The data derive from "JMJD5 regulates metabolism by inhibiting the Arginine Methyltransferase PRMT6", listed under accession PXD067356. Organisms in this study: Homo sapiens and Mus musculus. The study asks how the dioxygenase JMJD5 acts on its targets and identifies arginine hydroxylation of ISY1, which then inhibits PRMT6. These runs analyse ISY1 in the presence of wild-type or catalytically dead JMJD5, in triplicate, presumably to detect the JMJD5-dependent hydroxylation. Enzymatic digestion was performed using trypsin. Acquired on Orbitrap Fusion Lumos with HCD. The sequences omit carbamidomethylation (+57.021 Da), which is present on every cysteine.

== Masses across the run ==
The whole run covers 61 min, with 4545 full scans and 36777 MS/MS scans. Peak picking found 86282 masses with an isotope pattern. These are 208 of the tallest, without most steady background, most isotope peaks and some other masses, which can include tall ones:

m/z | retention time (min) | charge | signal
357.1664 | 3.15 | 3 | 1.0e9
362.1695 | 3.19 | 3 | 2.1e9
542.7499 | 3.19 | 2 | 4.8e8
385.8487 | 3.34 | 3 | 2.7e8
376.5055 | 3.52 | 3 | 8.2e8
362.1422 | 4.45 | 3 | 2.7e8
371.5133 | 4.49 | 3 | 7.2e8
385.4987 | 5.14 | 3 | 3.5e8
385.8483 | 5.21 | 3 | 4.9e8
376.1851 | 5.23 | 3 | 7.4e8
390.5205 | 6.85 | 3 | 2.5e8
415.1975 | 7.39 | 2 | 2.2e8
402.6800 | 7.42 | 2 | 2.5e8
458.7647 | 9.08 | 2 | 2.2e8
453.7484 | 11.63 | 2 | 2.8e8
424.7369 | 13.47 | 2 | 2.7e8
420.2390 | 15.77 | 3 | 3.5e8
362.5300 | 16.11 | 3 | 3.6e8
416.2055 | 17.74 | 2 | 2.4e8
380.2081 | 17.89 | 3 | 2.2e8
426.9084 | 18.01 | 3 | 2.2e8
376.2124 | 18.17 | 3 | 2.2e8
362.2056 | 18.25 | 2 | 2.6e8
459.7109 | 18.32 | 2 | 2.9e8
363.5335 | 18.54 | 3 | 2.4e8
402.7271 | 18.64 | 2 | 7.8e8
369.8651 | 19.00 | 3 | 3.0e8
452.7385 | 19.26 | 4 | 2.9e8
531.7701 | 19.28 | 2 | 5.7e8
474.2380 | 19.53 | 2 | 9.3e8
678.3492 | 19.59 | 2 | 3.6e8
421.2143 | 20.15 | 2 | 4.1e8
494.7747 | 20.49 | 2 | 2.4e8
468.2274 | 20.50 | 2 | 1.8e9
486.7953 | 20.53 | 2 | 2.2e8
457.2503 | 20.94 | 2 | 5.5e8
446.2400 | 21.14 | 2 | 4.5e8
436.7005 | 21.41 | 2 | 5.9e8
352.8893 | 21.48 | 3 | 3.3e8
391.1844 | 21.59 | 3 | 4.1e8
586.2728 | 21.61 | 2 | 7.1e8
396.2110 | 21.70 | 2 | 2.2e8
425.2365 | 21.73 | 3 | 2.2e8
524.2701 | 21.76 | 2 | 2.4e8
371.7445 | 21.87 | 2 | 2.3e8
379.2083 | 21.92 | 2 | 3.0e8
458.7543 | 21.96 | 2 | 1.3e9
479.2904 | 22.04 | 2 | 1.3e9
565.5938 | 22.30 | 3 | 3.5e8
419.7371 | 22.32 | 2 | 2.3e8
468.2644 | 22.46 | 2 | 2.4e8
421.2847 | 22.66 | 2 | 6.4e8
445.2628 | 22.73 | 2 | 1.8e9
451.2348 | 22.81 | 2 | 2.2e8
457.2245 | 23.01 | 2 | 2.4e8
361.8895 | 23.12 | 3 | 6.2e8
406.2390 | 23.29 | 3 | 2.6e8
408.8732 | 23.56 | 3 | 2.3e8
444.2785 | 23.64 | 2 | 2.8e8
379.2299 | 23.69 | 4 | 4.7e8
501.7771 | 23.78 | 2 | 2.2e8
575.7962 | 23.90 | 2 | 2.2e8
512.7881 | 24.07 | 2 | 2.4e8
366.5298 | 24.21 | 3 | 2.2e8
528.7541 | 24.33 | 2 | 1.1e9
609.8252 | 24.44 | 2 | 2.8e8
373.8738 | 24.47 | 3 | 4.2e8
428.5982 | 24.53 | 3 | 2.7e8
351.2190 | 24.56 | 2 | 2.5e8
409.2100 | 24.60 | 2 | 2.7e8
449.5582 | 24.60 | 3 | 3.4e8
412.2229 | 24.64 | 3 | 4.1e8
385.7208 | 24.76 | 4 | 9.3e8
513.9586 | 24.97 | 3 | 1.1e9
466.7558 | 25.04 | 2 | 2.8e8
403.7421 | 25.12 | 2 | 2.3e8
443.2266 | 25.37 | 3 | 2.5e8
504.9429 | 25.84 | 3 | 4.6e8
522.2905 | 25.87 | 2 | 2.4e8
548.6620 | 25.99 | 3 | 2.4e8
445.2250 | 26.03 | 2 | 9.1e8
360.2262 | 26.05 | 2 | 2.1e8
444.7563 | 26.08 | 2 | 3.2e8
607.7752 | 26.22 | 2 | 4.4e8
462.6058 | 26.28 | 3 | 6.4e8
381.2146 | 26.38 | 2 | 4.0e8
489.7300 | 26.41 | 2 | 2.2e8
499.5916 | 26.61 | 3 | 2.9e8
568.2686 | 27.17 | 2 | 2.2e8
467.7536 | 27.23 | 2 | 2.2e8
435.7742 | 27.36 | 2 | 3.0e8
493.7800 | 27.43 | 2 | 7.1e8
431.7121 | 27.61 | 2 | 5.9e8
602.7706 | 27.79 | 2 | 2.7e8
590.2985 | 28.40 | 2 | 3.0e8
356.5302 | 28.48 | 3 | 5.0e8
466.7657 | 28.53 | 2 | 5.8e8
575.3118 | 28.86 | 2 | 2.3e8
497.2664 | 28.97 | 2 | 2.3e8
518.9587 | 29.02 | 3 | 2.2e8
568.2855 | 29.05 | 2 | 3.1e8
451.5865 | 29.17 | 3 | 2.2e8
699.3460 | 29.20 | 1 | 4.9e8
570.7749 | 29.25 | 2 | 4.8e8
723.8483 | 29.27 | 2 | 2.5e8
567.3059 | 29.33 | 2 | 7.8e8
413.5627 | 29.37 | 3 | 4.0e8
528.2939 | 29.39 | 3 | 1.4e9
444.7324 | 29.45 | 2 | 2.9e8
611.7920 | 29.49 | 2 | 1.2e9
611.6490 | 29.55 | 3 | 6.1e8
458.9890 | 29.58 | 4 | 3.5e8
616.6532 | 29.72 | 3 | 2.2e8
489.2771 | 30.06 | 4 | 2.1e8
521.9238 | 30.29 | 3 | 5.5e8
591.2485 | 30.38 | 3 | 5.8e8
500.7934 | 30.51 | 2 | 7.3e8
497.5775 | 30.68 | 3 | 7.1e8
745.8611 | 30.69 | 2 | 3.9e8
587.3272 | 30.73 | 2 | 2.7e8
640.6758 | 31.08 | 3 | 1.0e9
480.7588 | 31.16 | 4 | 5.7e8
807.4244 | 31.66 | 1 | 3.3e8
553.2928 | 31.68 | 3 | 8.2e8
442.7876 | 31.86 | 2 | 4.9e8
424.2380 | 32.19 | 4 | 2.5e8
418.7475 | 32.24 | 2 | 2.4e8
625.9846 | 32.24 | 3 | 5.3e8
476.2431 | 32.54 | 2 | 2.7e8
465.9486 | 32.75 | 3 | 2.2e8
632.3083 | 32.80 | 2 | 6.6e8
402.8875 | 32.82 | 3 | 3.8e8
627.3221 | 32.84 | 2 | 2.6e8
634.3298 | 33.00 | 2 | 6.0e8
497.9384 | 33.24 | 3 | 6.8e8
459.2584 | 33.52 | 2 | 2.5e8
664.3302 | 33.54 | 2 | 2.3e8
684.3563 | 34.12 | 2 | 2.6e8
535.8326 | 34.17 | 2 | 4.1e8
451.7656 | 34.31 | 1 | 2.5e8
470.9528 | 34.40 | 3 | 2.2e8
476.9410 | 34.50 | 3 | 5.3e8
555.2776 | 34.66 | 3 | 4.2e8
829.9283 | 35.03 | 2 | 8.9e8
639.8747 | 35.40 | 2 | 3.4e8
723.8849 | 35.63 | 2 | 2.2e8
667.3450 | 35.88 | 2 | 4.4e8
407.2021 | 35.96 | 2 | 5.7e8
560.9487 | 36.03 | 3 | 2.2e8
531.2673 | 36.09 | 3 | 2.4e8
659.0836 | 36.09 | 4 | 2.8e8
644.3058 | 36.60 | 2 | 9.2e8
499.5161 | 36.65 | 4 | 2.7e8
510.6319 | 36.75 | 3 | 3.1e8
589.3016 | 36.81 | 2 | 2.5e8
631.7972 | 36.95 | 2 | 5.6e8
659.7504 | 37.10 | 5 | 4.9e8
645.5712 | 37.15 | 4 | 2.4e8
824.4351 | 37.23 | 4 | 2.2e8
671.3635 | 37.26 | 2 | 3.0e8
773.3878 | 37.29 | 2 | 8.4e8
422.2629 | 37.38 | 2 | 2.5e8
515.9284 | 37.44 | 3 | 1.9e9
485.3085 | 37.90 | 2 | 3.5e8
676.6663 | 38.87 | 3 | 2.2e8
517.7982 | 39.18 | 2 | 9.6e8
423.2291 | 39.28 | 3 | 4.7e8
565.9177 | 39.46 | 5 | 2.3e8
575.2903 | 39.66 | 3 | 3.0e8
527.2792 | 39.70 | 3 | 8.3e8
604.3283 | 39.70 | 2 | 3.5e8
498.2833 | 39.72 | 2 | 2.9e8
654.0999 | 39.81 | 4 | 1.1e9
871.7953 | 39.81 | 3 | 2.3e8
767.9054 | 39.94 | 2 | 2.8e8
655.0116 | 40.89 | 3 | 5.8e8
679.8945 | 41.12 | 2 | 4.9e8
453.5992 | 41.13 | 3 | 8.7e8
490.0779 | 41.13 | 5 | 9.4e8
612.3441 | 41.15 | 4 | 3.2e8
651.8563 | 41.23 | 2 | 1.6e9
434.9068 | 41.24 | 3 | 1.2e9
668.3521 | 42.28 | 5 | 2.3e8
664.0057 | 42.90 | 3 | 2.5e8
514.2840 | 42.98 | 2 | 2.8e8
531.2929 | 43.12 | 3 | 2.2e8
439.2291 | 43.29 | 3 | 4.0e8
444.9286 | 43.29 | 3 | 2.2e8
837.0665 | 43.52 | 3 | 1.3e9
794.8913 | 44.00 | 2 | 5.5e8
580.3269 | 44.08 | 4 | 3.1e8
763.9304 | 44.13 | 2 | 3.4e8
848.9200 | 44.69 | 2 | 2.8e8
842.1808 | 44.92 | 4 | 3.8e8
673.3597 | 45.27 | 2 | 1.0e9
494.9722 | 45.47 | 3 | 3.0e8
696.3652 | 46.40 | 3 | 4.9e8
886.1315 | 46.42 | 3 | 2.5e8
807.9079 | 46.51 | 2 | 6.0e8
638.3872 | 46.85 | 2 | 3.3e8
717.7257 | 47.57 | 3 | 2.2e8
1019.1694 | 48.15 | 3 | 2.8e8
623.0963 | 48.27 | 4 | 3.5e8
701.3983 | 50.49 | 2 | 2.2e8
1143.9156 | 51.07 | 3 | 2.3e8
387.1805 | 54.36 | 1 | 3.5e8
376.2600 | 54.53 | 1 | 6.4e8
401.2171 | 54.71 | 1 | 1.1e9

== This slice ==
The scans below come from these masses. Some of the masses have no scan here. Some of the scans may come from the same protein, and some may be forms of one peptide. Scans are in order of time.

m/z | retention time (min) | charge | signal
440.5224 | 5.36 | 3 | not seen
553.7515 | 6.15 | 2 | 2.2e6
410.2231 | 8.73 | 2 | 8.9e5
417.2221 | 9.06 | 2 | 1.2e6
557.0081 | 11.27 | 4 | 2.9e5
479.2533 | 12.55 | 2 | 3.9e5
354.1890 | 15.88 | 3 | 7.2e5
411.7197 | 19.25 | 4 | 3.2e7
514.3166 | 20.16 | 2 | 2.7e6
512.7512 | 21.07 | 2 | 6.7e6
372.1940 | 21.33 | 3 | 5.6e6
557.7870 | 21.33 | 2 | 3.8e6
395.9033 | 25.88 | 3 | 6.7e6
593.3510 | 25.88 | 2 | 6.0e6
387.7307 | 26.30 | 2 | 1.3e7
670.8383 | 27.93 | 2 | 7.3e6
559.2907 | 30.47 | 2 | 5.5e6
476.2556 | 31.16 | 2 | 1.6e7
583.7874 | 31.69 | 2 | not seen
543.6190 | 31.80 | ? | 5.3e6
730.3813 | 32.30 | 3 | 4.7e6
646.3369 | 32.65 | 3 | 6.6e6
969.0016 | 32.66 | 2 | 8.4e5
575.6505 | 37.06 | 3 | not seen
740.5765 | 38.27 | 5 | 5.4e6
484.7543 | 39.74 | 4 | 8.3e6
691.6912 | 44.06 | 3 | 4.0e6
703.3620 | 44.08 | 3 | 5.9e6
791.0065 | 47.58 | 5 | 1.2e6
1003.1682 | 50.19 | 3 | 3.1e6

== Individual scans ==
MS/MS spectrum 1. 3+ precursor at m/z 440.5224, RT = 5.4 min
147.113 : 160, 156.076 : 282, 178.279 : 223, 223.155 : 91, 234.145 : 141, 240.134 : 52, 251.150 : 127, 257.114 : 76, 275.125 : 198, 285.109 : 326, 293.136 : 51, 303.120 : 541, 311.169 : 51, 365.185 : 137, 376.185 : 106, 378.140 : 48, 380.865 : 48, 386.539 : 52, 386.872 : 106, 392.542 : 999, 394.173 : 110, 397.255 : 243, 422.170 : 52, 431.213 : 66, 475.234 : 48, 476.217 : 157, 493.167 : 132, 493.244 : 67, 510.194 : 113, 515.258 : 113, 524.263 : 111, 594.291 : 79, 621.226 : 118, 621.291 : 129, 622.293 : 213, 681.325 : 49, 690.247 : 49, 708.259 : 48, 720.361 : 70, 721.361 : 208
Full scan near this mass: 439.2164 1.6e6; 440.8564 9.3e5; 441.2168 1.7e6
Annotated peaks:
  147.113 y1
  476.217 y4-NH3
  234.145 y2
  365.185 y3
  493.167 b4-H2O
  621.226 b5-H2O
  594.291 y5
  493.244 y4
  681.325 y6
  475.234 y4-H2O
  378.140 b3-H2O
  708.259 b6-H2O
Likeliest peptide: EEHDQSTQMSK
Confidence: almost certain
Source protein: Chromodomain-helicase-DNA-binding protein 9 (CHD9, Q3L8U1)

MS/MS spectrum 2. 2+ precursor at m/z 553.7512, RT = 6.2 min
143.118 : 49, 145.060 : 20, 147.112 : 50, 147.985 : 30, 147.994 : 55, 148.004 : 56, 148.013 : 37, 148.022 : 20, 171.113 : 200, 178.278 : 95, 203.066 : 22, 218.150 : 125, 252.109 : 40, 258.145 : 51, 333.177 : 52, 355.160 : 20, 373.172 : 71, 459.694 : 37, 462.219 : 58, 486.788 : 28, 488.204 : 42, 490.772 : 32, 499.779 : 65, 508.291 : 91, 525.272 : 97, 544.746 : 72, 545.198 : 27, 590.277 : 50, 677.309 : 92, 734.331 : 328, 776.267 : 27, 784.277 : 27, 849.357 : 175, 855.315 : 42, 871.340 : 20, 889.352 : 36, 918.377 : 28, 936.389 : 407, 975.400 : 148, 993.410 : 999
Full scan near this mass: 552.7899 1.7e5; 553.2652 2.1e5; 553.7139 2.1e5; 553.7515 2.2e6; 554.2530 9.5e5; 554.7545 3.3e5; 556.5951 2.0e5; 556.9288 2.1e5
Annotated peaks:
  993.410 y10
  936.389 y9
  734.331 y7
  171.113 b2
  849.357 y8
  975.400 y10-H2O
  218.150 y2
  677.309 y6
  544.746 parent-H2O++
  373.172 b4
  462.219 y4
  333.177 y3
  258.145 b3
  590.277 y5
  147.112 y1
  143.118 a2
  488.204 y10-H2O++
  459.694 y9-H2O++
  889.352 b9
  918.377 y9-H2O
  203.066 internal SD
  355.160 b4-H2O
  145.060 internal GS
  871.340 b9-H2O
Likeliest peptide: IGSDGSQEDAK
Confidence: almost certain
Source protein: Zinc finger protein 711 (ZNF711, Q9Y462)

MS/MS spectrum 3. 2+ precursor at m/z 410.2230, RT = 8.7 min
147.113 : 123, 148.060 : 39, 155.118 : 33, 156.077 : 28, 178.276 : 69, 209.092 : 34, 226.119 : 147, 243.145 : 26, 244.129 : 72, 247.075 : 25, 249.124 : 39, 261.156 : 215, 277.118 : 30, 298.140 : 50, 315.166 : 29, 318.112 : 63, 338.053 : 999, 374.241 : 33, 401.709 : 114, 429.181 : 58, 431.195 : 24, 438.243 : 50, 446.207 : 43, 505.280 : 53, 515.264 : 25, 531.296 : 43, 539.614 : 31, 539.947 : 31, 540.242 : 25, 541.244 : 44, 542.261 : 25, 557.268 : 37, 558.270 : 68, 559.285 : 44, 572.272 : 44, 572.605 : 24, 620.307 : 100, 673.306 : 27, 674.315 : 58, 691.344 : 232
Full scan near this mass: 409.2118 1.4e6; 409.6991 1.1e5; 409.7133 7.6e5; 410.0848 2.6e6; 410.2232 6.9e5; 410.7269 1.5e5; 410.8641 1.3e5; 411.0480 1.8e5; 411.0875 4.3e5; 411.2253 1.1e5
Annotated peaks:
  691.344 y6
  261.156 y2
  147.113 y1
  401.709 parent-NH3++
  620.307 y5
  244.129 y2-NH3
  318.112 internal ADM
  429.181 b4-NH3
  674.315 y6-NH3
  505.280 y4
  298.140 b3-NH3
  559.285 b5
  531.296 a5
  446.207 b4
  374.241 y3
  315.166 b3
  243.145 y2-H2O
  542.261 b5-NH3
  431.195 internal ADMI
Likeliest peptide: KADMINK
Confidence: almost certain
Source protein: Serine/threonine-protein kinase greatwall (MASTL, Q96GX5)

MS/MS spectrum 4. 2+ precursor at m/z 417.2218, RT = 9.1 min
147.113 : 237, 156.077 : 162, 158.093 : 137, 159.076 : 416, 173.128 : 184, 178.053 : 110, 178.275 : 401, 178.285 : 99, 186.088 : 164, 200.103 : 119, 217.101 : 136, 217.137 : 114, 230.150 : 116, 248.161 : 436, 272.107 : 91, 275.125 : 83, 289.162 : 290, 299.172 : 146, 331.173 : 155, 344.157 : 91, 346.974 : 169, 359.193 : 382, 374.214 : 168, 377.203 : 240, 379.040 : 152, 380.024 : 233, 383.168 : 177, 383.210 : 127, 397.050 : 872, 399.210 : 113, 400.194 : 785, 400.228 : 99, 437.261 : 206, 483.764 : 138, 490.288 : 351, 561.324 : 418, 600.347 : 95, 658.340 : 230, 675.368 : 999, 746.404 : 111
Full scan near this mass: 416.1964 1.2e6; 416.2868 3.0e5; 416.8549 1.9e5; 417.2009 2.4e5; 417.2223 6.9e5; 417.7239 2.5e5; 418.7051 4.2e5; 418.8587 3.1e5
Annotated peaks:
  675.368 y6
  248.161 y2
  561.324 y5
  159.076 b2
  359.193 y3-H2O
  490.288 y4
  377.203 y3
  147.113 y1
  658.340 y6-NH3
  186.088 internal AN
  299.172 internal NAI
  158.093 internal AN-CO
  230.150 y2-H2O
  746.404 y7
  344.157 b4
Likeliest peptide: SANAIETK
Confidence: almost certain
Source protein: Serine/threonine-protein kinase greatwall (MASTL, Q96GX5)

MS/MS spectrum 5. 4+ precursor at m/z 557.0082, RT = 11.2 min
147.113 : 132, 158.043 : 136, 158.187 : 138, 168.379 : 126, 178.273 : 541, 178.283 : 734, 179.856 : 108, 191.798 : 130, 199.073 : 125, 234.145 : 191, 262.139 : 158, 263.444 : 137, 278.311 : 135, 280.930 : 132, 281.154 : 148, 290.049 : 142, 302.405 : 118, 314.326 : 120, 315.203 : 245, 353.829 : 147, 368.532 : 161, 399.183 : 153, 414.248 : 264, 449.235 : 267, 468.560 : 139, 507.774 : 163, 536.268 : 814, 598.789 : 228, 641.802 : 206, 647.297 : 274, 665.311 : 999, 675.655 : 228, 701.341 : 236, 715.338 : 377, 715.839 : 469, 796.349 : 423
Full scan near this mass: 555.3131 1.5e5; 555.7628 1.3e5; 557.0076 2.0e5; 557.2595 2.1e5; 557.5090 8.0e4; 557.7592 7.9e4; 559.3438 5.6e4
Annotated peaks:
  665.311 y6
  536.268 y5
  715.839 b12++ isotope
  796.349 y7
  715.338 b12++
  647.297 y6-H2O
  449.235 y4
  641.802 b11++
  234.145 y2
  147.113 y1
Likeliest peptide: SNSRSQQNRHSFMESSQSK
Confidence: highly likely
Source protein: Cyclin-dependent kinase-like 5 (CDKL5, O76039)

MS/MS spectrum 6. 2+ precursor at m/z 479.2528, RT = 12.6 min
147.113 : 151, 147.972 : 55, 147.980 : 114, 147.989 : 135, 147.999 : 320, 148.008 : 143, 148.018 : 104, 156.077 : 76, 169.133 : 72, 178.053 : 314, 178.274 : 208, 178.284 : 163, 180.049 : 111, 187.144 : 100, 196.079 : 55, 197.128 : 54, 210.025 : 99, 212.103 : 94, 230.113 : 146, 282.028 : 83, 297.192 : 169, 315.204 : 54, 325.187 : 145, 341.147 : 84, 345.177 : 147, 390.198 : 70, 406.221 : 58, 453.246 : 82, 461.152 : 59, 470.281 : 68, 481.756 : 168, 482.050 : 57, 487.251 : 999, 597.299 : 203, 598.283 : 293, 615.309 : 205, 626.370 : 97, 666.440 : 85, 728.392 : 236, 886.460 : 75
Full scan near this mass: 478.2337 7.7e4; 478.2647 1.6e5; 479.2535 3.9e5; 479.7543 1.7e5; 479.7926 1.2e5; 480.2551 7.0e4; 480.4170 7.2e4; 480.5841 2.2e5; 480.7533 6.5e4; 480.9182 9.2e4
Annotated peaks:
  487.251 y4
  598.283 y5-NH3
  728.392 y6
  615.309 y5
  597.299 y5-H2O
  147.113 y1
  230.113 b3
  325.187 b4-H2O
  212.103 b3-H2O
  341.147 internal PNE
  453.246 b5-H2O
  886.460 y8
  390.198 y3
  406.221 y7-H2O++
Likeliest peptide: AGTLQPNEK
Confidence: almost certain
Source protein: Cyclin-dependent kinase-like 5 (CDKL5, O76039)

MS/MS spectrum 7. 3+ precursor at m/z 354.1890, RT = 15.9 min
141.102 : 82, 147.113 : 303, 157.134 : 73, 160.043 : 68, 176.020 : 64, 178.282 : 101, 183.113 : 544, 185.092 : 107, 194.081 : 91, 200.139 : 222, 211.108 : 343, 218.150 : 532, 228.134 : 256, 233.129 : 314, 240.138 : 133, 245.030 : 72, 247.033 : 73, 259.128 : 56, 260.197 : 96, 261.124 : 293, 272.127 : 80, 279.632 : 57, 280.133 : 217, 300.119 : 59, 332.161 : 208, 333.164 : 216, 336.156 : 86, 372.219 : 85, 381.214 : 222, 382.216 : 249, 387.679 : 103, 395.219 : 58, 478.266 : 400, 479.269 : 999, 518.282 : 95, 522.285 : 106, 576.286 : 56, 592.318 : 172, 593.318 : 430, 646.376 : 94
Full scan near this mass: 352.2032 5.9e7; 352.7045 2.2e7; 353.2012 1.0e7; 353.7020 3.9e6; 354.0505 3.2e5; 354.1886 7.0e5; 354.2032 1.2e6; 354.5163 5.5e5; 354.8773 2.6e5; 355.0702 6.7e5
Annotated peaks:
  147.113 y1
  185.092 b2-H2O
  260.197 y2
  518.282 y4
  646.376 y5
  372.219 y6++
  300.119 b3-H2O
Likeliest peptide: TTDPKEEIK
Confidence: highly likely
Source protein: Isoform 2 of Lung adenoma susceptibility protein 2 (LAS2, Q8IYD9-2) (or a close relative)

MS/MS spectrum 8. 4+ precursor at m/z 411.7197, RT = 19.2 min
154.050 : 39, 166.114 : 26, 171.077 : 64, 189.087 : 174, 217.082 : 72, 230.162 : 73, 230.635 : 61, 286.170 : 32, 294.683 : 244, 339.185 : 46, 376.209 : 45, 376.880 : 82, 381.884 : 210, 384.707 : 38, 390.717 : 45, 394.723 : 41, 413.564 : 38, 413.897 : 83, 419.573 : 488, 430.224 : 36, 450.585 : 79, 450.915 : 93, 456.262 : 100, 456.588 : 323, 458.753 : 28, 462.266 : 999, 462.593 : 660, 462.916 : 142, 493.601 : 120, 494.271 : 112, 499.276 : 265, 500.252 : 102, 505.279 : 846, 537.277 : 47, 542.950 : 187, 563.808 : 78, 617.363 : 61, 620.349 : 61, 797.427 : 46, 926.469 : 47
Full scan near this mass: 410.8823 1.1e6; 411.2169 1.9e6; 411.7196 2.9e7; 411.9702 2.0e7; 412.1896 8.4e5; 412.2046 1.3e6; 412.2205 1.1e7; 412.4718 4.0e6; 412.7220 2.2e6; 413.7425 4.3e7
Annotated peaks: no assignments
Likeliest peptide: unidentified

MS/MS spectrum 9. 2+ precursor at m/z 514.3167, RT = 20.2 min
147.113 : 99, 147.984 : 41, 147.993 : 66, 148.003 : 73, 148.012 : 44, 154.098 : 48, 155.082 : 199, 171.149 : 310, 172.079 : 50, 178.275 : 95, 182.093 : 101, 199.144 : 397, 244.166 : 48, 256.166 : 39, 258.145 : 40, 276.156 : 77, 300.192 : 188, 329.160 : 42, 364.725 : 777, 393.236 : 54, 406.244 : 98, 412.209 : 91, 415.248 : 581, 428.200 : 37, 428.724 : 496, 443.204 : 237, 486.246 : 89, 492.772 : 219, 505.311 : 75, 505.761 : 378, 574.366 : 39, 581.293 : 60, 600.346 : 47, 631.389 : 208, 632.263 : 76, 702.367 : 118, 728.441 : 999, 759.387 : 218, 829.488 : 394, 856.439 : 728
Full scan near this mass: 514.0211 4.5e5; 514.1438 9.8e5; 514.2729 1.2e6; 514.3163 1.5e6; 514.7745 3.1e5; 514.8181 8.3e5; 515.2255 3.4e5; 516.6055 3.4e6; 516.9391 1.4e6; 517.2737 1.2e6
Annotated peaks:
  728.441 y7
  364.725 y7++
  415.248 y8++
  199.144 b2
  829.488 y8
  171.149 a2
  631.389 y6
  155.082 internal PG
  300.192 b3
  147.113 y1
  406.244 y8-H2O++
  505.311 parent-H2O++
  574.366 y5
Likeliest peptide: VVTPGASRLK
Confidence: almost certain
Source protein: SRC kinase signaling inhibitor 1 (SRCIN1, Q9C0H9)

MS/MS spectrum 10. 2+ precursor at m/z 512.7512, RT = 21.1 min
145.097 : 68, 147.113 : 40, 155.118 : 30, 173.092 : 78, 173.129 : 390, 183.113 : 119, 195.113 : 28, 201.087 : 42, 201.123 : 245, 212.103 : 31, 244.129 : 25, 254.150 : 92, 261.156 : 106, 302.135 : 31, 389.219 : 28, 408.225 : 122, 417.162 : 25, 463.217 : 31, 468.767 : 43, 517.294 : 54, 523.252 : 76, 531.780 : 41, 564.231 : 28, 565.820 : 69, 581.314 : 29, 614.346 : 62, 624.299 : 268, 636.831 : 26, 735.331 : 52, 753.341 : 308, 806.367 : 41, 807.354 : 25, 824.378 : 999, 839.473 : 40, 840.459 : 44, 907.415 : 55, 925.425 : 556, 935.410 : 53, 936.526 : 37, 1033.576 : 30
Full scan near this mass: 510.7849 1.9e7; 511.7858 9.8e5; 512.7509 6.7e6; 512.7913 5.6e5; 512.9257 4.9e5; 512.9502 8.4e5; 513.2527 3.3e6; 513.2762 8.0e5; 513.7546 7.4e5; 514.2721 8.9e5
Annotated peaks:
  824.378 y7
  925.425 y8
  173.129 a2
  753.341 y6
  624.299 y5
  201.123 b2
  408.225 y3
  183.113 b2-H2O
  261.156 y2
  254.150 b3-H2O
  173.092 internal TA
  523.252 y4
  145.097 internal TA-CO
  907.415 y8-H2O
  735.331 y6-H2O
  201.087 internal AE
  806.367 y7-H2O
  147.113 y1
  463.217 y8++
  302.135 internal TAE
  807.354 y7-NH3
  244.129 y2-NH3
  417.162 internal AETD
Likeliest peptide: VTAETDFNK
Confidence: almost certain
Source protein: SRC kinase signaling inhibitor 1 (SRCIN1, Q9C0H9)

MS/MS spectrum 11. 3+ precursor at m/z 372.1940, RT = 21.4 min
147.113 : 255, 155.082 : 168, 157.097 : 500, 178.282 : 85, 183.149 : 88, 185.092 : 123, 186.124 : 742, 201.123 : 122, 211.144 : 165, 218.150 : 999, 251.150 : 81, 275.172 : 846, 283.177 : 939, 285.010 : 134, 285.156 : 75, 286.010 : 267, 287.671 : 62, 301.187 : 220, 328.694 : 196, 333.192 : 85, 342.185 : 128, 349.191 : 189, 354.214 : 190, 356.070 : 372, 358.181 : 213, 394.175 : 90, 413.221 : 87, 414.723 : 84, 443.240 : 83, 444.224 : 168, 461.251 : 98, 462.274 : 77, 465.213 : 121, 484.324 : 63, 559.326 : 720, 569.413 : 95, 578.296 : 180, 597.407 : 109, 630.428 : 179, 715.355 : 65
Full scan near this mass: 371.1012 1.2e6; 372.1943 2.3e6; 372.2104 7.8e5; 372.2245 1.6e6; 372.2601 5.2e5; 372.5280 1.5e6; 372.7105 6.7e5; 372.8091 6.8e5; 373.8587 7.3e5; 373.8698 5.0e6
Annotated peaks:
  147.113 y1
  358.181 y6++
  578.296 y5
  465.213 y4
  394.175 y3
  414.723 y7++
  715.355 y6
Likeliest peptide: NTALHLACSK
Confidence: highly likely
Source protein: Serine/threonine-protein phosphatase 6 regulatory ankyrin repeat subunit C (ANKRD52, Q8NB46) (or a close relative)

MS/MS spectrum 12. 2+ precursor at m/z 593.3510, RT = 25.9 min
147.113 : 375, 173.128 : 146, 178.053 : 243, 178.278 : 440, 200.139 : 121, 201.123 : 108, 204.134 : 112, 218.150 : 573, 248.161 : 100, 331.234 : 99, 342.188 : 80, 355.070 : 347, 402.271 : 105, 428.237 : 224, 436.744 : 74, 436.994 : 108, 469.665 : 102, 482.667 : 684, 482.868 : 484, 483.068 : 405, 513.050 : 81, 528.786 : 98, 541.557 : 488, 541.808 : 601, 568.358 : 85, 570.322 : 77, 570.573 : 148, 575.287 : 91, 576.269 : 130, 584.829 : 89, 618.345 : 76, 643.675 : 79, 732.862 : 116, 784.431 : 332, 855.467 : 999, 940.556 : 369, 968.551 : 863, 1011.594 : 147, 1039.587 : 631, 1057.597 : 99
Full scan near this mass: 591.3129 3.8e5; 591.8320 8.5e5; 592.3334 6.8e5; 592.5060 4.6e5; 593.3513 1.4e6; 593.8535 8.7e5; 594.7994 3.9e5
Annotated peaks:
  855.467 b8
  968.551 b9
  1039.587 b10
  218.150 y2
  147.113 y1
  940.556 a9
  784.431 b7
  428.237 b8++
  1011.594 a10
  200.139 y2-H2O
  201.123 y2-NH3
  402.271 y4
  331.234 y3
  568.358 b5
  342.188 b3
  618.345 y6
Likeliest peptide: ANRIISEAIAK
Confidence: almost certain
Source protein: Chromodomain-helicase-DNA-binding protein 9 (CHD9, Q3L8U1)

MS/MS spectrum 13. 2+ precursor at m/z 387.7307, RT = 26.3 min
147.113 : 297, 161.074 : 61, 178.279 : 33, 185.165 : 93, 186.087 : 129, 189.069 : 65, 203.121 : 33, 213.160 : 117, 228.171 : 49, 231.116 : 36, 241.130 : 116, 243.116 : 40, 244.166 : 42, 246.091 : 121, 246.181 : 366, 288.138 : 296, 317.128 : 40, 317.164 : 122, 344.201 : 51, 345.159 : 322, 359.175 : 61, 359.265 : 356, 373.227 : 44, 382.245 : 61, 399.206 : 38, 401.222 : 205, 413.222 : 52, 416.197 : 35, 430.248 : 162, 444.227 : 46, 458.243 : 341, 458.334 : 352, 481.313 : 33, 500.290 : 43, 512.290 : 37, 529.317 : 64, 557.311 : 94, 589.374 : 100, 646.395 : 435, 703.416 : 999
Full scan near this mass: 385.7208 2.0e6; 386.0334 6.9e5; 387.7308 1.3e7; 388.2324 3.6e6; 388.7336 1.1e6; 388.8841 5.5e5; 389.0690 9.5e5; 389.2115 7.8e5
Annotated peaks:
  703.416 y7
  646.395 y6
  246.181 y2
  359.265 y3
  458.334 y4
  345.159 internal GGMV
  147.113 y1
  288.138 internal GMV
  401.222 internal GMVL
  186.087 b3
  246.091 internal GGM
  213.160 internal VL
  589.374 y5
  185.165 internal VL-CO
  189.069 internal GM
  161.074 internal GM-CO
  344.201 internal MVL
  228.171 y2-H2O
  317.128 b4
  231.116 internal MV
  416.197 b5
  203.121 internal MV-CO
Likeliest peptide: AGGMVLVK
Confidence: almost certain
Source protein: SRC kinase signaling inhibitor 1 (SRCIN1, Q9C0H9)

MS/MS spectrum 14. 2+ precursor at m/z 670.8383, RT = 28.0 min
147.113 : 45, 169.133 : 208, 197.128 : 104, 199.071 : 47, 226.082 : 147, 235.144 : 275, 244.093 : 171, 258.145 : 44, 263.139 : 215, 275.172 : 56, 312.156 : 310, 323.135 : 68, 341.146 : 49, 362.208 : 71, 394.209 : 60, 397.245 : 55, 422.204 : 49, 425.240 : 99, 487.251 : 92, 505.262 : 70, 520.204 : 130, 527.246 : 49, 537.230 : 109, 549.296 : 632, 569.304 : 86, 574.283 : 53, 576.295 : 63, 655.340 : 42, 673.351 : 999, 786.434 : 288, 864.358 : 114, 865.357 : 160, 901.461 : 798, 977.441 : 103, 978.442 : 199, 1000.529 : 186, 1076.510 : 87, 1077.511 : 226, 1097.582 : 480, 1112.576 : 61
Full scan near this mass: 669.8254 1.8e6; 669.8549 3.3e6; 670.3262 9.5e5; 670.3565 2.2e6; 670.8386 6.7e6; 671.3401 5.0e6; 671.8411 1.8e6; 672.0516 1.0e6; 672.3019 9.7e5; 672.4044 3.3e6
Annotated peaks:
  673.351 y6
  901.461 y8
  549.296 y10++
  1097.582 y10
  312.156 internal PVD
  786.434 y7
  169.133 internal PV-CO
  1000.529 y9
  244.093 b2
  226.082 b2-H2O
  537.230 b5-H2O
  197.128 internal PV
  425.240 internal PVDL
  487.251 y4-H2O
  505.262 y4
  323.135 b3-H2O
  576.295 y5
  275.172 y2
  341.146 b3
  422.204 b4-H2O
  527.246 internal PATEQ
  147.113 y1
  258.145 y2-NH3
  655.340 y6-H2O
Likeliest peptide: ENPVDLPATEQK
Confidence: almost certain
Source protein: TERF1-interacting nuclear factor 2 (TINF2, Q9BSI4)

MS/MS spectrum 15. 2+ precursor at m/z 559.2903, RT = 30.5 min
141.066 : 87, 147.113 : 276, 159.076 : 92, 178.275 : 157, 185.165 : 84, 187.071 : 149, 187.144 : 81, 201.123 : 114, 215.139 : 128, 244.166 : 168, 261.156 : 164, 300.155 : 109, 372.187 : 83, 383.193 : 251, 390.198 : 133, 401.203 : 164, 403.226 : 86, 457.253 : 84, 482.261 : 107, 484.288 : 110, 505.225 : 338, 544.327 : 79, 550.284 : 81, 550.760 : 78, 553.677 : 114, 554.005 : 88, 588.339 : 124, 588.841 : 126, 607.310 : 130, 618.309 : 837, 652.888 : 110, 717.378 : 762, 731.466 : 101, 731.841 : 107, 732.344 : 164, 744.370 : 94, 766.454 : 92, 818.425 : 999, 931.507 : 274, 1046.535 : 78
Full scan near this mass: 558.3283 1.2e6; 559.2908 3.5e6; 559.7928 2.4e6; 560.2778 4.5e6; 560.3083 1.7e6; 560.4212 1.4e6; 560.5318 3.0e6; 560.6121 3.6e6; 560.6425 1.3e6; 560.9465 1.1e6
Annotated peaks:
  818.425 y7
  618.309 y5
  717.378 y6
  505.225 y4
  147.113 y1
  931.507 y8
  383.193 b4-H2O
  261.156 y2
  401.203 b4
  187.071 b2
  390.198 y3
  215.139 internal LT
  201.123 internal TV
  300.155 b3
  482.261 b5-H2O
  159.076 a2
  457.253 y8-H2O++
  372.187 y3-H2O
  550.284 parent-H2O++
  187.144 internal LT-CO
  1046.535 y9
Likeliest peptide: ADLTVLDENK
Confidence: almost certain
Source protein: Serine/threonine-protein phosphatase 6 regulatory ankyrin repeat subunit C (ANKRD52, Q8NB46)

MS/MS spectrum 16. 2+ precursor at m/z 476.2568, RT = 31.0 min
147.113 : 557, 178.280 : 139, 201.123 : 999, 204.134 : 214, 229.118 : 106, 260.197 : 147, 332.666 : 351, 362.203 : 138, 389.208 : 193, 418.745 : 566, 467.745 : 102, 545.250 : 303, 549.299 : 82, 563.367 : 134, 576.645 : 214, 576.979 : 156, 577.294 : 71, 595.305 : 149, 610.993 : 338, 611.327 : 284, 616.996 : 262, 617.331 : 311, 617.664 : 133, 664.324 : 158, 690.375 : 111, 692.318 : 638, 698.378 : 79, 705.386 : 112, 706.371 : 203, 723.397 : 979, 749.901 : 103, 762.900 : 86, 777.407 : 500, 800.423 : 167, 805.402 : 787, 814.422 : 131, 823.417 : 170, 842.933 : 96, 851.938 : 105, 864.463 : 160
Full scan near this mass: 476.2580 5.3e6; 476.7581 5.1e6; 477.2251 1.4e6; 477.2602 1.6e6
Annotated peaks:
  201.123 a2
  723.397 y5
  805.402 b6
  692.318 b5
  418.745 y6++
  147.113 y1
  777.407 a6
  545.250 b4
  706.371 y5-NH3
  664.324 a5
  260.197 y2
  362.203 y5++
  563.367 y4
  229.118 b2
  467.745 parent-NH3++
  577.294 internal LCRF
Likeliest peptide: DLCRFLK
Confidence: almost certain
Source protein: Chromodomain-helicase-DNA-binding protein 9 (CHD9, Q3L8U1)

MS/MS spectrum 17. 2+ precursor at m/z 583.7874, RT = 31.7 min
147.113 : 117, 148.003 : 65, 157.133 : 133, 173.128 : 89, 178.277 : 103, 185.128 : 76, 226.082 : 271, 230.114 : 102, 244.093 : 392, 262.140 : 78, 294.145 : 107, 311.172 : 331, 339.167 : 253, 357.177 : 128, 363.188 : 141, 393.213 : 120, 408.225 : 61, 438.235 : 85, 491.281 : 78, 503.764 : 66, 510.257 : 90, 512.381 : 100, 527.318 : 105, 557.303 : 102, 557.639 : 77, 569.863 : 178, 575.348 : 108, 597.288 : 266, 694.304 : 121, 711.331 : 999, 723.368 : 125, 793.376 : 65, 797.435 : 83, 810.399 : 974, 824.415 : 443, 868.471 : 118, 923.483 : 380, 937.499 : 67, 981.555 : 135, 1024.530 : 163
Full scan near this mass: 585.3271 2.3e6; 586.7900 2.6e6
Annotated peaks:
  711.331 y6
  810.399 y7
  244.093 b2
  923.483 y8
  226.082 b2-H2O
  597.288 y5
  339.167 b3-H2O
  363.188 y3
  357.177 b3
  694.304 y6-NH3
  147.113 y1
  510.257 y4
  438.235 b4-H2O
  262.140 y2
  793.376 y7-NH3
Likeliest peptide: ENIVNSFTDK
Confidence: almost certain
Source protein: Serine/threonine-protein kinase greatwall (MASTL, Q96GX5)

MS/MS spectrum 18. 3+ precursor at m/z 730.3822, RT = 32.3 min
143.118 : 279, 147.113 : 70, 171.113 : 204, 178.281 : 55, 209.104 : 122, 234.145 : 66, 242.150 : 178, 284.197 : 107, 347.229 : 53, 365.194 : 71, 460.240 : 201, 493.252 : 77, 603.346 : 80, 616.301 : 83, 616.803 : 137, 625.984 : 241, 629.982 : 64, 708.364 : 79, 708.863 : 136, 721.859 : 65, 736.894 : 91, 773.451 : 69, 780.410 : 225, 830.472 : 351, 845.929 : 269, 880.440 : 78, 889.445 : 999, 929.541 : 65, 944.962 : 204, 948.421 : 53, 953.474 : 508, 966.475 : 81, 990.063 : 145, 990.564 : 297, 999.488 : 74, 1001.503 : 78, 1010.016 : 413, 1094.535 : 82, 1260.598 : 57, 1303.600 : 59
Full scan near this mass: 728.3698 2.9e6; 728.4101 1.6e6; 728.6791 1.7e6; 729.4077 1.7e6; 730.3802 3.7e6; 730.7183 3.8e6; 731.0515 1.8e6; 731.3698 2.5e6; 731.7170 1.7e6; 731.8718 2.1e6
Annotated peaks:
  889.445 y17++
  953.474 y18++
  1010.016 y19++
  830.472 y8
  143.118 a2
  845.929 y16++
  780.410 y15++
  944.962 y18-NH3++
  171.113 b2
  242.150 internal LQ
  284.197 b3
  736.894 y14++
  603.346 y5
  1001.503 y19-NH3++
  880.440 y17-H2O++
  147.113 y1
  773.451 y7
  234.145 y2
  929.541 y9
  1260.598 b12
  347.229 y3
Likeliest peptide: AVLQSMSGRESNVGGIQQLSK
Confidence: almost certain
Source protein: Chromodomain-helicase-DNA-binding protein 9 (CHD9, Q3L8U1)

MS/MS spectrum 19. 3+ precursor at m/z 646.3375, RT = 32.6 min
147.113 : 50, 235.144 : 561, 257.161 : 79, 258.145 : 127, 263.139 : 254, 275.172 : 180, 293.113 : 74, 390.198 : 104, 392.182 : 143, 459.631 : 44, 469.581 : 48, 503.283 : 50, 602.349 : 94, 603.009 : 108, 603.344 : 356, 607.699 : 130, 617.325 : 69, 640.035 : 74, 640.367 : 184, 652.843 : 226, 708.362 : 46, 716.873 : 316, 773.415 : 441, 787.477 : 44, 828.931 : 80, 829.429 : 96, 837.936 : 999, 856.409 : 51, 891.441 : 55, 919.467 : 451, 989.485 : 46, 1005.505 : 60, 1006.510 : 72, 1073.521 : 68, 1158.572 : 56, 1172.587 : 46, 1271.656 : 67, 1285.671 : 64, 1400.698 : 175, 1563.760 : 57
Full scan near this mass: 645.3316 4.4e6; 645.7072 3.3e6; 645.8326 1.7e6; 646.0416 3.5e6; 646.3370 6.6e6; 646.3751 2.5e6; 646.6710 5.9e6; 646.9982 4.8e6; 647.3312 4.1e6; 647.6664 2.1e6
Annotated peaks:
  837.936 y15++
  235.144 a2
  919.467 y16++
  773.415 y14++
  716.873 y13++
  263.139 b2
  652.843 y12++
  275.172 y2
  392.182 b3
  258.145 y2-NH3
  390.198 y3
  829.429 y15-NH3++
  602.349 y5
  828.931 y15-H2O++
  257.161 y2-H2O
  293.113 internal YE
  617.325 y11++
  891.441 y8
  147.113 y1
  503.283 y4
  708.362 y13-NH3++
Likeliest peptide: VYELQASRVSSDVIDQK
Confidence: almost certain
Source protein: Eukaryotic translation initiation factor 3 subunit L (EIF3L, Q9Y262)

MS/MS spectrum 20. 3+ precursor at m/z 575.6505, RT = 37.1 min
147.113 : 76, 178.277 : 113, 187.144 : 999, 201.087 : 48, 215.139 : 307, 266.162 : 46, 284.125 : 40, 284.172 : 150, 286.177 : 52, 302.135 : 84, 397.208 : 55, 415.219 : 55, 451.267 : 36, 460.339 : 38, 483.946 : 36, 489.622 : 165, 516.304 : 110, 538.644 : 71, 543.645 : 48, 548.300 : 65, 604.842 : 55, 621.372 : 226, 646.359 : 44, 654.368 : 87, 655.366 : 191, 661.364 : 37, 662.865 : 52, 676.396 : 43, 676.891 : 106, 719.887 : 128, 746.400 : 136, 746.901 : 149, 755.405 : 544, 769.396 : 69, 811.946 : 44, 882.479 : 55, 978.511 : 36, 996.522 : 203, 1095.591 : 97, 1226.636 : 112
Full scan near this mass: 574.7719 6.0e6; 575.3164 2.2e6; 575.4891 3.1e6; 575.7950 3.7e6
Annotated peaks:
  187.144 a2
  755.405 y13++
  215.139 b2
  996.522 y8
  655.366 y11++
  284.172 y2
  746.901 y13-H2O++ isotope
  746.400 y13-H2O++
  719.887 y12++
  1095.591 y9
  654.368 y5
  302.135 internal AET
  147.113 y1
  769.396 y6
  548.300 y9++
  882.479 y7
  415.219 b4
  604.842 y10++
  397.208 b4-H2O
  286.177 b3
  201.087 internal AE
  266.162 y2-H2O
  646.359 y11-H2O++
  811.946 y14++
  284.125 internal AET-H2O
  978.511 y8-H2O
Likeliest peptide: TLAETLVNLDVRDHK isolated at M+1
Confidence: almost certain
Source protein: Serine/threonine-protein phosphatase 6 regulatory ankyrin repeat subunit C (ANKRD52, Q8NB46)

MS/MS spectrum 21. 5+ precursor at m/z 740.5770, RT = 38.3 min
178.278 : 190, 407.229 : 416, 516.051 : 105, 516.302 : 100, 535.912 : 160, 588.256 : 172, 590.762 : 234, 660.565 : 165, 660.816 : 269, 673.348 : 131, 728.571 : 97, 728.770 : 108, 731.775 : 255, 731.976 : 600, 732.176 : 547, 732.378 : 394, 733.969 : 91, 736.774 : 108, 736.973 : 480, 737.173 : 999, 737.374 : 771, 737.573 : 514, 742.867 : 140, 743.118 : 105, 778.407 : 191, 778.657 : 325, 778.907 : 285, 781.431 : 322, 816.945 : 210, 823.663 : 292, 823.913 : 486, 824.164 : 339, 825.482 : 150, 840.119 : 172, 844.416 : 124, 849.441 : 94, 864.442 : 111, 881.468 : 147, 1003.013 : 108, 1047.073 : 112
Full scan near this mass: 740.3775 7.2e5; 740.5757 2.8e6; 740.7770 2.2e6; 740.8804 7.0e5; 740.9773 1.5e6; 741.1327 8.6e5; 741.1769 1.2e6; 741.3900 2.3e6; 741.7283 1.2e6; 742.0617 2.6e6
Annotated peaks: no assignments
Likeliest peptide: no reliable match

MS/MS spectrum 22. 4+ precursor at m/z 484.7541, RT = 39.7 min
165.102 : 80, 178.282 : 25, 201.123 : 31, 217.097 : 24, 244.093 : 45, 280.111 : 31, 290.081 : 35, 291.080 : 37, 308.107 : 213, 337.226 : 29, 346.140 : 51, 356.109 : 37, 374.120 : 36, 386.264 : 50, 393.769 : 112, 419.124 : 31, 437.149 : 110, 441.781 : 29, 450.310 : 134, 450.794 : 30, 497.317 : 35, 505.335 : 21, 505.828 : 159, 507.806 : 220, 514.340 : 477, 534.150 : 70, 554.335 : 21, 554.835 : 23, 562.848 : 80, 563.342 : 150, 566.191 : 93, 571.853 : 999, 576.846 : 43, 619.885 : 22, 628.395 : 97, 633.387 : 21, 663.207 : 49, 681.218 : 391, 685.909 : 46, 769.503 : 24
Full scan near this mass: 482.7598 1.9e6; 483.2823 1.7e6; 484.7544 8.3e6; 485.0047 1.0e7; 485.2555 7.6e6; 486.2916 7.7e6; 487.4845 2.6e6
Annotated peaks:
  571.853 y9++
  514.340 y8++
  681.218 b5
  308.107 b2
  505.828 y8-NH3++
  563.342 y9-NH3++
  450.310 y7++
  393.769 y6++
  437.149 b3
  628.395 y10++
  566.191 b4
  562.848 y9-H2O++
  534.150 internal CEED
  663.207 b5-H2O
  685.909 y11++
  244.093 internal DQ
  356.109 internal EED-H2O
  374.120 internal EED
  290.081 internal CE
  280.111 a2
  419.124 internal CEE
  337.226 y5++
  769.503 y6-NH3
  619.885 y10-NH3++
  505.335 y8-H2O++
Likeliest peptide: FCEEDIDQILLRRTK
Confidence: almost certain
Source protein: Chromodomain-helicase-DNA-binding protein 9 (CHD9, Q3L8U1)

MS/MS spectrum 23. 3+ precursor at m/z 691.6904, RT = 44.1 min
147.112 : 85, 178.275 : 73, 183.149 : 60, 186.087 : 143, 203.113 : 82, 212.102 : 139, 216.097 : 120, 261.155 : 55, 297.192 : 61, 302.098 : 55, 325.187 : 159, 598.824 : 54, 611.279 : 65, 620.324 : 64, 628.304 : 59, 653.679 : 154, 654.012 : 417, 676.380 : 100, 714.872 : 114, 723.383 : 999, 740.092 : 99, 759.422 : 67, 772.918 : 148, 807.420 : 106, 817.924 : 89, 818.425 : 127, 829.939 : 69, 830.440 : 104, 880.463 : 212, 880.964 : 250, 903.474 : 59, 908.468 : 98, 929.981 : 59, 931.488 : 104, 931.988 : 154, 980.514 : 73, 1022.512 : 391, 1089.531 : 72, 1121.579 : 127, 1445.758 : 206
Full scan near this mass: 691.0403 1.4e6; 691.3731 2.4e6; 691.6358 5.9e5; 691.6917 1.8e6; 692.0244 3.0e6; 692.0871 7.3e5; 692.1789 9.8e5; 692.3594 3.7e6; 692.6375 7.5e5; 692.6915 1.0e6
Annotated peaks:
  723.383 y12++
  1022.512 y8
  880.964 y15++ isotope
  880.463 y15++
  1445.758 y12
  325.187 internal PNL
  772.918 y13++
  186.087 b3
  212.102 internal PN
  1121.579 y9
  216.097 internal TN
  714.872 y12-NH3++
  807.420 y6
  830.440 y14++ isotope
  676.380 y5
  908.468 y7
  147.112 y1
  829.939 y14++
  611.279 b7-NH3
  628.304 b7
Likeliest peptide: GAGQTNVPNLVNTMMELRK
Confidence: almost certain
Source protein: Chromodomain-helicase-DNA-binding protein 9 (CHD9, Q3L8U1)

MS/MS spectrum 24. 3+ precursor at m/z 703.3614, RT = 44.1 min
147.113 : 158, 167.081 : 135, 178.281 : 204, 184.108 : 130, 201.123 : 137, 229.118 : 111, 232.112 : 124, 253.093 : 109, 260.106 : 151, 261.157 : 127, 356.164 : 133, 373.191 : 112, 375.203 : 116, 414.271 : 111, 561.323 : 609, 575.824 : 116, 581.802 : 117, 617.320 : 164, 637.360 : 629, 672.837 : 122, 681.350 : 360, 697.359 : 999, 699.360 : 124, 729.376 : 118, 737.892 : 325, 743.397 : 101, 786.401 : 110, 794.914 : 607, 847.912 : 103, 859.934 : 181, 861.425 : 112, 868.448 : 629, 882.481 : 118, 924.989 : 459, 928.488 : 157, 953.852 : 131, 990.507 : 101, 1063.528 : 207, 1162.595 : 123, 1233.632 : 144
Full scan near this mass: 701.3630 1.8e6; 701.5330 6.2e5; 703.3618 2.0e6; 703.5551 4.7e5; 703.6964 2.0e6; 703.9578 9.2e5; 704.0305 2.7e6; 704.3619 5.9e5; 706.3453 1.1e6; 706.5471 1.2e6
Annotated peaks:
  697.359 parent-H2O+++
  868.448 y14++
  794.914 y13++
  924.989 y15++
  681.350 y11++
  737.892 y12++
  1063.528 y8
  859.934 y14-NH3++
  617.320 y10++
  147.113 y1
  260.106 b2
  1233.632 y10
  356.164 b3-NH3
  261.157 y2
  232.112 a2
  1162.595 y9
  672.837 y11-NH3++
  729.376 b6-H2O
  581.802 y9++
  375.203 internal LFN
  373.191 b3
  786.401 y13-NH3++
  990.507 y16++
Likeliest peptide: QMLFNLQAVQERFNQNK
Confidence: almost certain
Source protein: Isoform 2 of Lung adenoma susceptibility protein 2 (LAS2, Q8IYD9-2) (or a close relative)

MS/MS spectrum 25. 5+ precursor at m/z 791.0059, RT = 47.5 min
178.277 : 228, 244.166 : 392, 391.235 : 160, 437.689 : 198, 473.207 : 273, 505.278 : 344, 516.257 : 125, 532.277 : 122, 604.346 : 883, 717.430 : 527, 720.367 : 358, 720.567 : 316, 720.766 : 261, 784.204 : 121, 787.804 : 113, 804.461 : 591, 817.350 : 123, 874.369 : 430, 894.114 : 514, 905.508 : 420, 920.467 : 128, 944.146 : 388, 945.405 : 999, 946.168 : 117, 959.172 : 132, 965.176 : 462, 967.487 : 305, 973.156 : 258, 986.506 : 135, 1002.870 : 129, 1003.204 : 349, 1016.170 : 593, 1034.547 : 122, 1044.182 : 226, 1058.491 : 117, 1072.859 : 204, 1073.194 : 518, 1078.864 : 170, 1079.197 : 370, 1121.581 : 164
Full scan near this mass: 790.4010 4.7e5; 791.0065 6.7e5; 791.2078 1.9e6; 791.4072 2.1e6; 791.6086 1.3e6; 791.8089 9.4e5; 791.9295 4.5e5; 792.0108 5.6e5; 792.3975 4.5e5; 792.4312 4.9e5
Annotated peaks:
  945.405 b9
  604.346 y5
  1016.170 b27+++
  804.461 y7
  717.430 y6
  965.176 y25+++
  874.369 b8
  905.508 y8
  244.166 y2
  944.146 b25+++
  1079.197 b29+++ isotope
  1003.204 y26+++ isotope
  505.278 y4
  473.207 b9++
  973.156 b26+++
  437.689 b8++
  1078.864 b29+++
  1121.581 y10
  391.235 y3
  1002.870 y26+++
  920.467 b24+++
  516.257 b4
  817.350 b7
  1034.547 y9
  1058.491 b10
  946.168 y24+++
Likeliest peptide: RPFDGEDGALGQQQYLTRLRELQSASETSLVNFPK
Confidence: highly likely
Source protein: Chromodomain-helicase-DNA-binding protein 9 (CHD9, Q3L8U1)

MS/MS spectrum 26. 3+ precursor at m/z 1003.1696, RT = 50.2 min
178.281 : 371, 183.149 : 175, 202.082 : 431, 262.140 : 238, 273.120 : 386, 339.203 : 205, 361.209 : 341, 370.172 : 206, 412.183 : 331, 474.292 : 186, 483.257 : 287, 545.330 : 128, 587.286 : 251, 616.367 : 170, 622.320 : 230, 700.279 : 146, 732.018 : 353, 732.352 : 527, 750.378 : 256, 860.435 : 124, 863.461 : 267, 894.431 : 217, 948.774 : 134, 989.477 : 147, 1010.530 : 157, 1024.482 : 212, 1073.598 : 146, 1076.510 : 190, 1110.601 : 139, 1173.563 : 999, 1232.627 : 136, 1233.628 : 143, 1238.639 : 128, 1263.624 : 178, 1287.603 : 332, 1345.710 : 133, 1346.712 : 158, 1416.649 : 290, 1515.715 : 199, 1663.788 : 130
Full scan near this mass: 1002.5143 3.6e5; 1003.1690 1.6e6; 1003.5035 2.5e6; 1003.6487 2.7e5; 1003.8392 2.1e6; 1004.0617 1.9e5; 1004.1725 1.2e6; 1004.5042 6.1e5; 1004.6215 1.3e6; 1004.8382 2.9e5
Annotated peaks:
  1173.563 y11
  202.082 b2
  273.120 b3
  361.209 y3
  1287.603 y12
  412.183 internal PGEQ
  1416.649 y13
  483.257 b5
  587.286 y11++
  262.140 y2
  622.320 internal PLPGEQ
  894.431 b9
  370.172 b4
  339.203 internal QPL
  1515.715 y14
  1076.510 y10
  474.292 y4
  616.367 y6
  1346.712 b13 isotope
  989.477 y9
  1233.628 b12 isotope
  1232.627 b12
  1345.710 b13
  545.330 y5
  860.435 y8
Likeliest peptide: NSAPLPGEQPLQLFVENPSEEDAAIVDK
Confidence: almost certain
Source protein: Chromodomain-helicase-DNA-binding protein 9 (CHD9, Q3L8U1)

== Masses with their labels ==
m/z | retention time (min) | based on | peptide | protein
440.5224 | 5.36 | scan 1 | EEHDQSTQMSK | CHD9
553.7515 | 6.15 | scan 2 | IGSDGSQEDAK | ZNF711
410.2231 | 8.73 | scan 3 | KADMINK | MASTL
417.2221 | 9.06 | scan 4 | SANAIETK | MASTL
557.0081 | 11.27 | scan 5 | SNSRSQQNRHSFMESSQSK | CDKL5
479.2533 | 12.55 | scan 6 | AGTLQPNEK | CDKL5
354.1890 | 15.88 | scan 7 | TTDPKEEIK | LAS2 (or a close relative)
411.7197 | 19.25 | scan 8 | unknown | -
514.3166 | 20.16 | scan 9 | VVTPGASRLK | SRCIN1
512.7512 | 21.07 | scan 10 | VTAETDFNK | SRCIN1
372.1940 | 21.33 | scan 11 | NTALHLACSK | ANKRD52 (or a close relative)
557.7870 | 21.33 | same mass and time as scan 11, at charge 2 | NTALHLACSK | ANKRD52 (or a close relative)
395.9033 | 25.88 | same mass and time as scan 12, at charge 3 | ANRIISEAIAK | CHD9
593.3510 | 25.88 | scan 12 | ANRIISEAIAK | CHD9
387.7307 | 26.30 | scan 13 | AGGMVLVK | SRCIN1
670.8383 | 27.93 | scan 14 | ENPVDLPATEQK | TINF2
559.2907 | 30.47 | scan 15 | ADLTVLDENK | ANKRD52
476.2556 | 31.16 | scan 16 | DLCRFLK | CHD9
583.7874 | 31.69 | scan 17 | ENIVNSFTDK | MASTL
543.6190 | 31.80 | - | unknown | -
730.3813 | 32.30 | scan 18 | AVLQSMSGRESNVGGIQQLSK | CHD9
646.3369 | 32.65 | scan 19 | VYELQASRVSSDVIDQK | EIF3L
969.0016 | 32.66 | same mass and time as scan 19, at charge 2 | VYELQASRVSSDVIDQK | EIF3L
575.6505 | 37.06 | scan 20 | TLAETLVNLDVRDHK isolated at M+1 | ANKRD52
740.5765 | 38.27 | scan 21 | unknown | -
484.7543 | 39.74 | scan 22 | FCEEDIDQILLRRTK | CHD9
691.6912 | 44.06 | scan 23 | GAGQTNVPNLVNTMMELRK | CHD9
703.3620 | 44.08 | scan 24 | QMLFNLQAVQERFNQNK | LAS2 (or a close relative)
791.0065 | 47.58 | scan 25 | RPFDGEDGALGQQQYLTRLRELQSASETSLVNFPK | CHD9
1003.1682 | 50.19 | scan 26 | NSAPLPGEQPLQLFVENPSEEDAAIVDK | CHD9

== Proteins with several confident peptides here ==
- Scans 1, 12, 16, 18, 22, 23, 25 and 26: 8 peptides of Chromodomain-helicase-DNA-binding protein 9 (CHD9, Q3L8U1). These scans cover residues 526-536, 667-694, 1124-1142, 1329-1349, 1374-1388, 2325-2335, 2368-2402 and 2582-2588 of its 2897 residues.
- Scans 3, 4 and 17: 3 peptides of Serine/threonine-protein kinase greatwall (MASTL, Q96GX5). These scans cover residues 66-72, 351-358 and 507-516 of its 879 residues.
- Scans 5 and 6: 2 peptides of Cyclin-dependent kinase-like 5 (CDKL5, O76039). These scans cover residues 436-463 of its 960 residues.
- Scans 7 and 24: 2 peptides of Isoform 2 of Lung adenoma susceptibility protein 2 (LAS2, Q8IYD9-2). These scans cover residues 460-485 of its 533 residues. Each could also come from a close relative.
- Scans 9, 10 and 13: 3 peptides of SRC kinase signaling inhibitor 1 (SRCIN1, Q9C0H9). These scans cover residues 384-391, 848-856 and 1101-1110 of its 1183 residues.
- Scans 11, 15 and 20: 3 peptides of Serine/threonine-protein phosphatase 6 regulatory ankyrin repeat subunit C (ANKRD52, Q8NB46). These scans cover residues 603-617 and 916-935 of its 1076 residues. 1 of the peptides could also come from a close relative.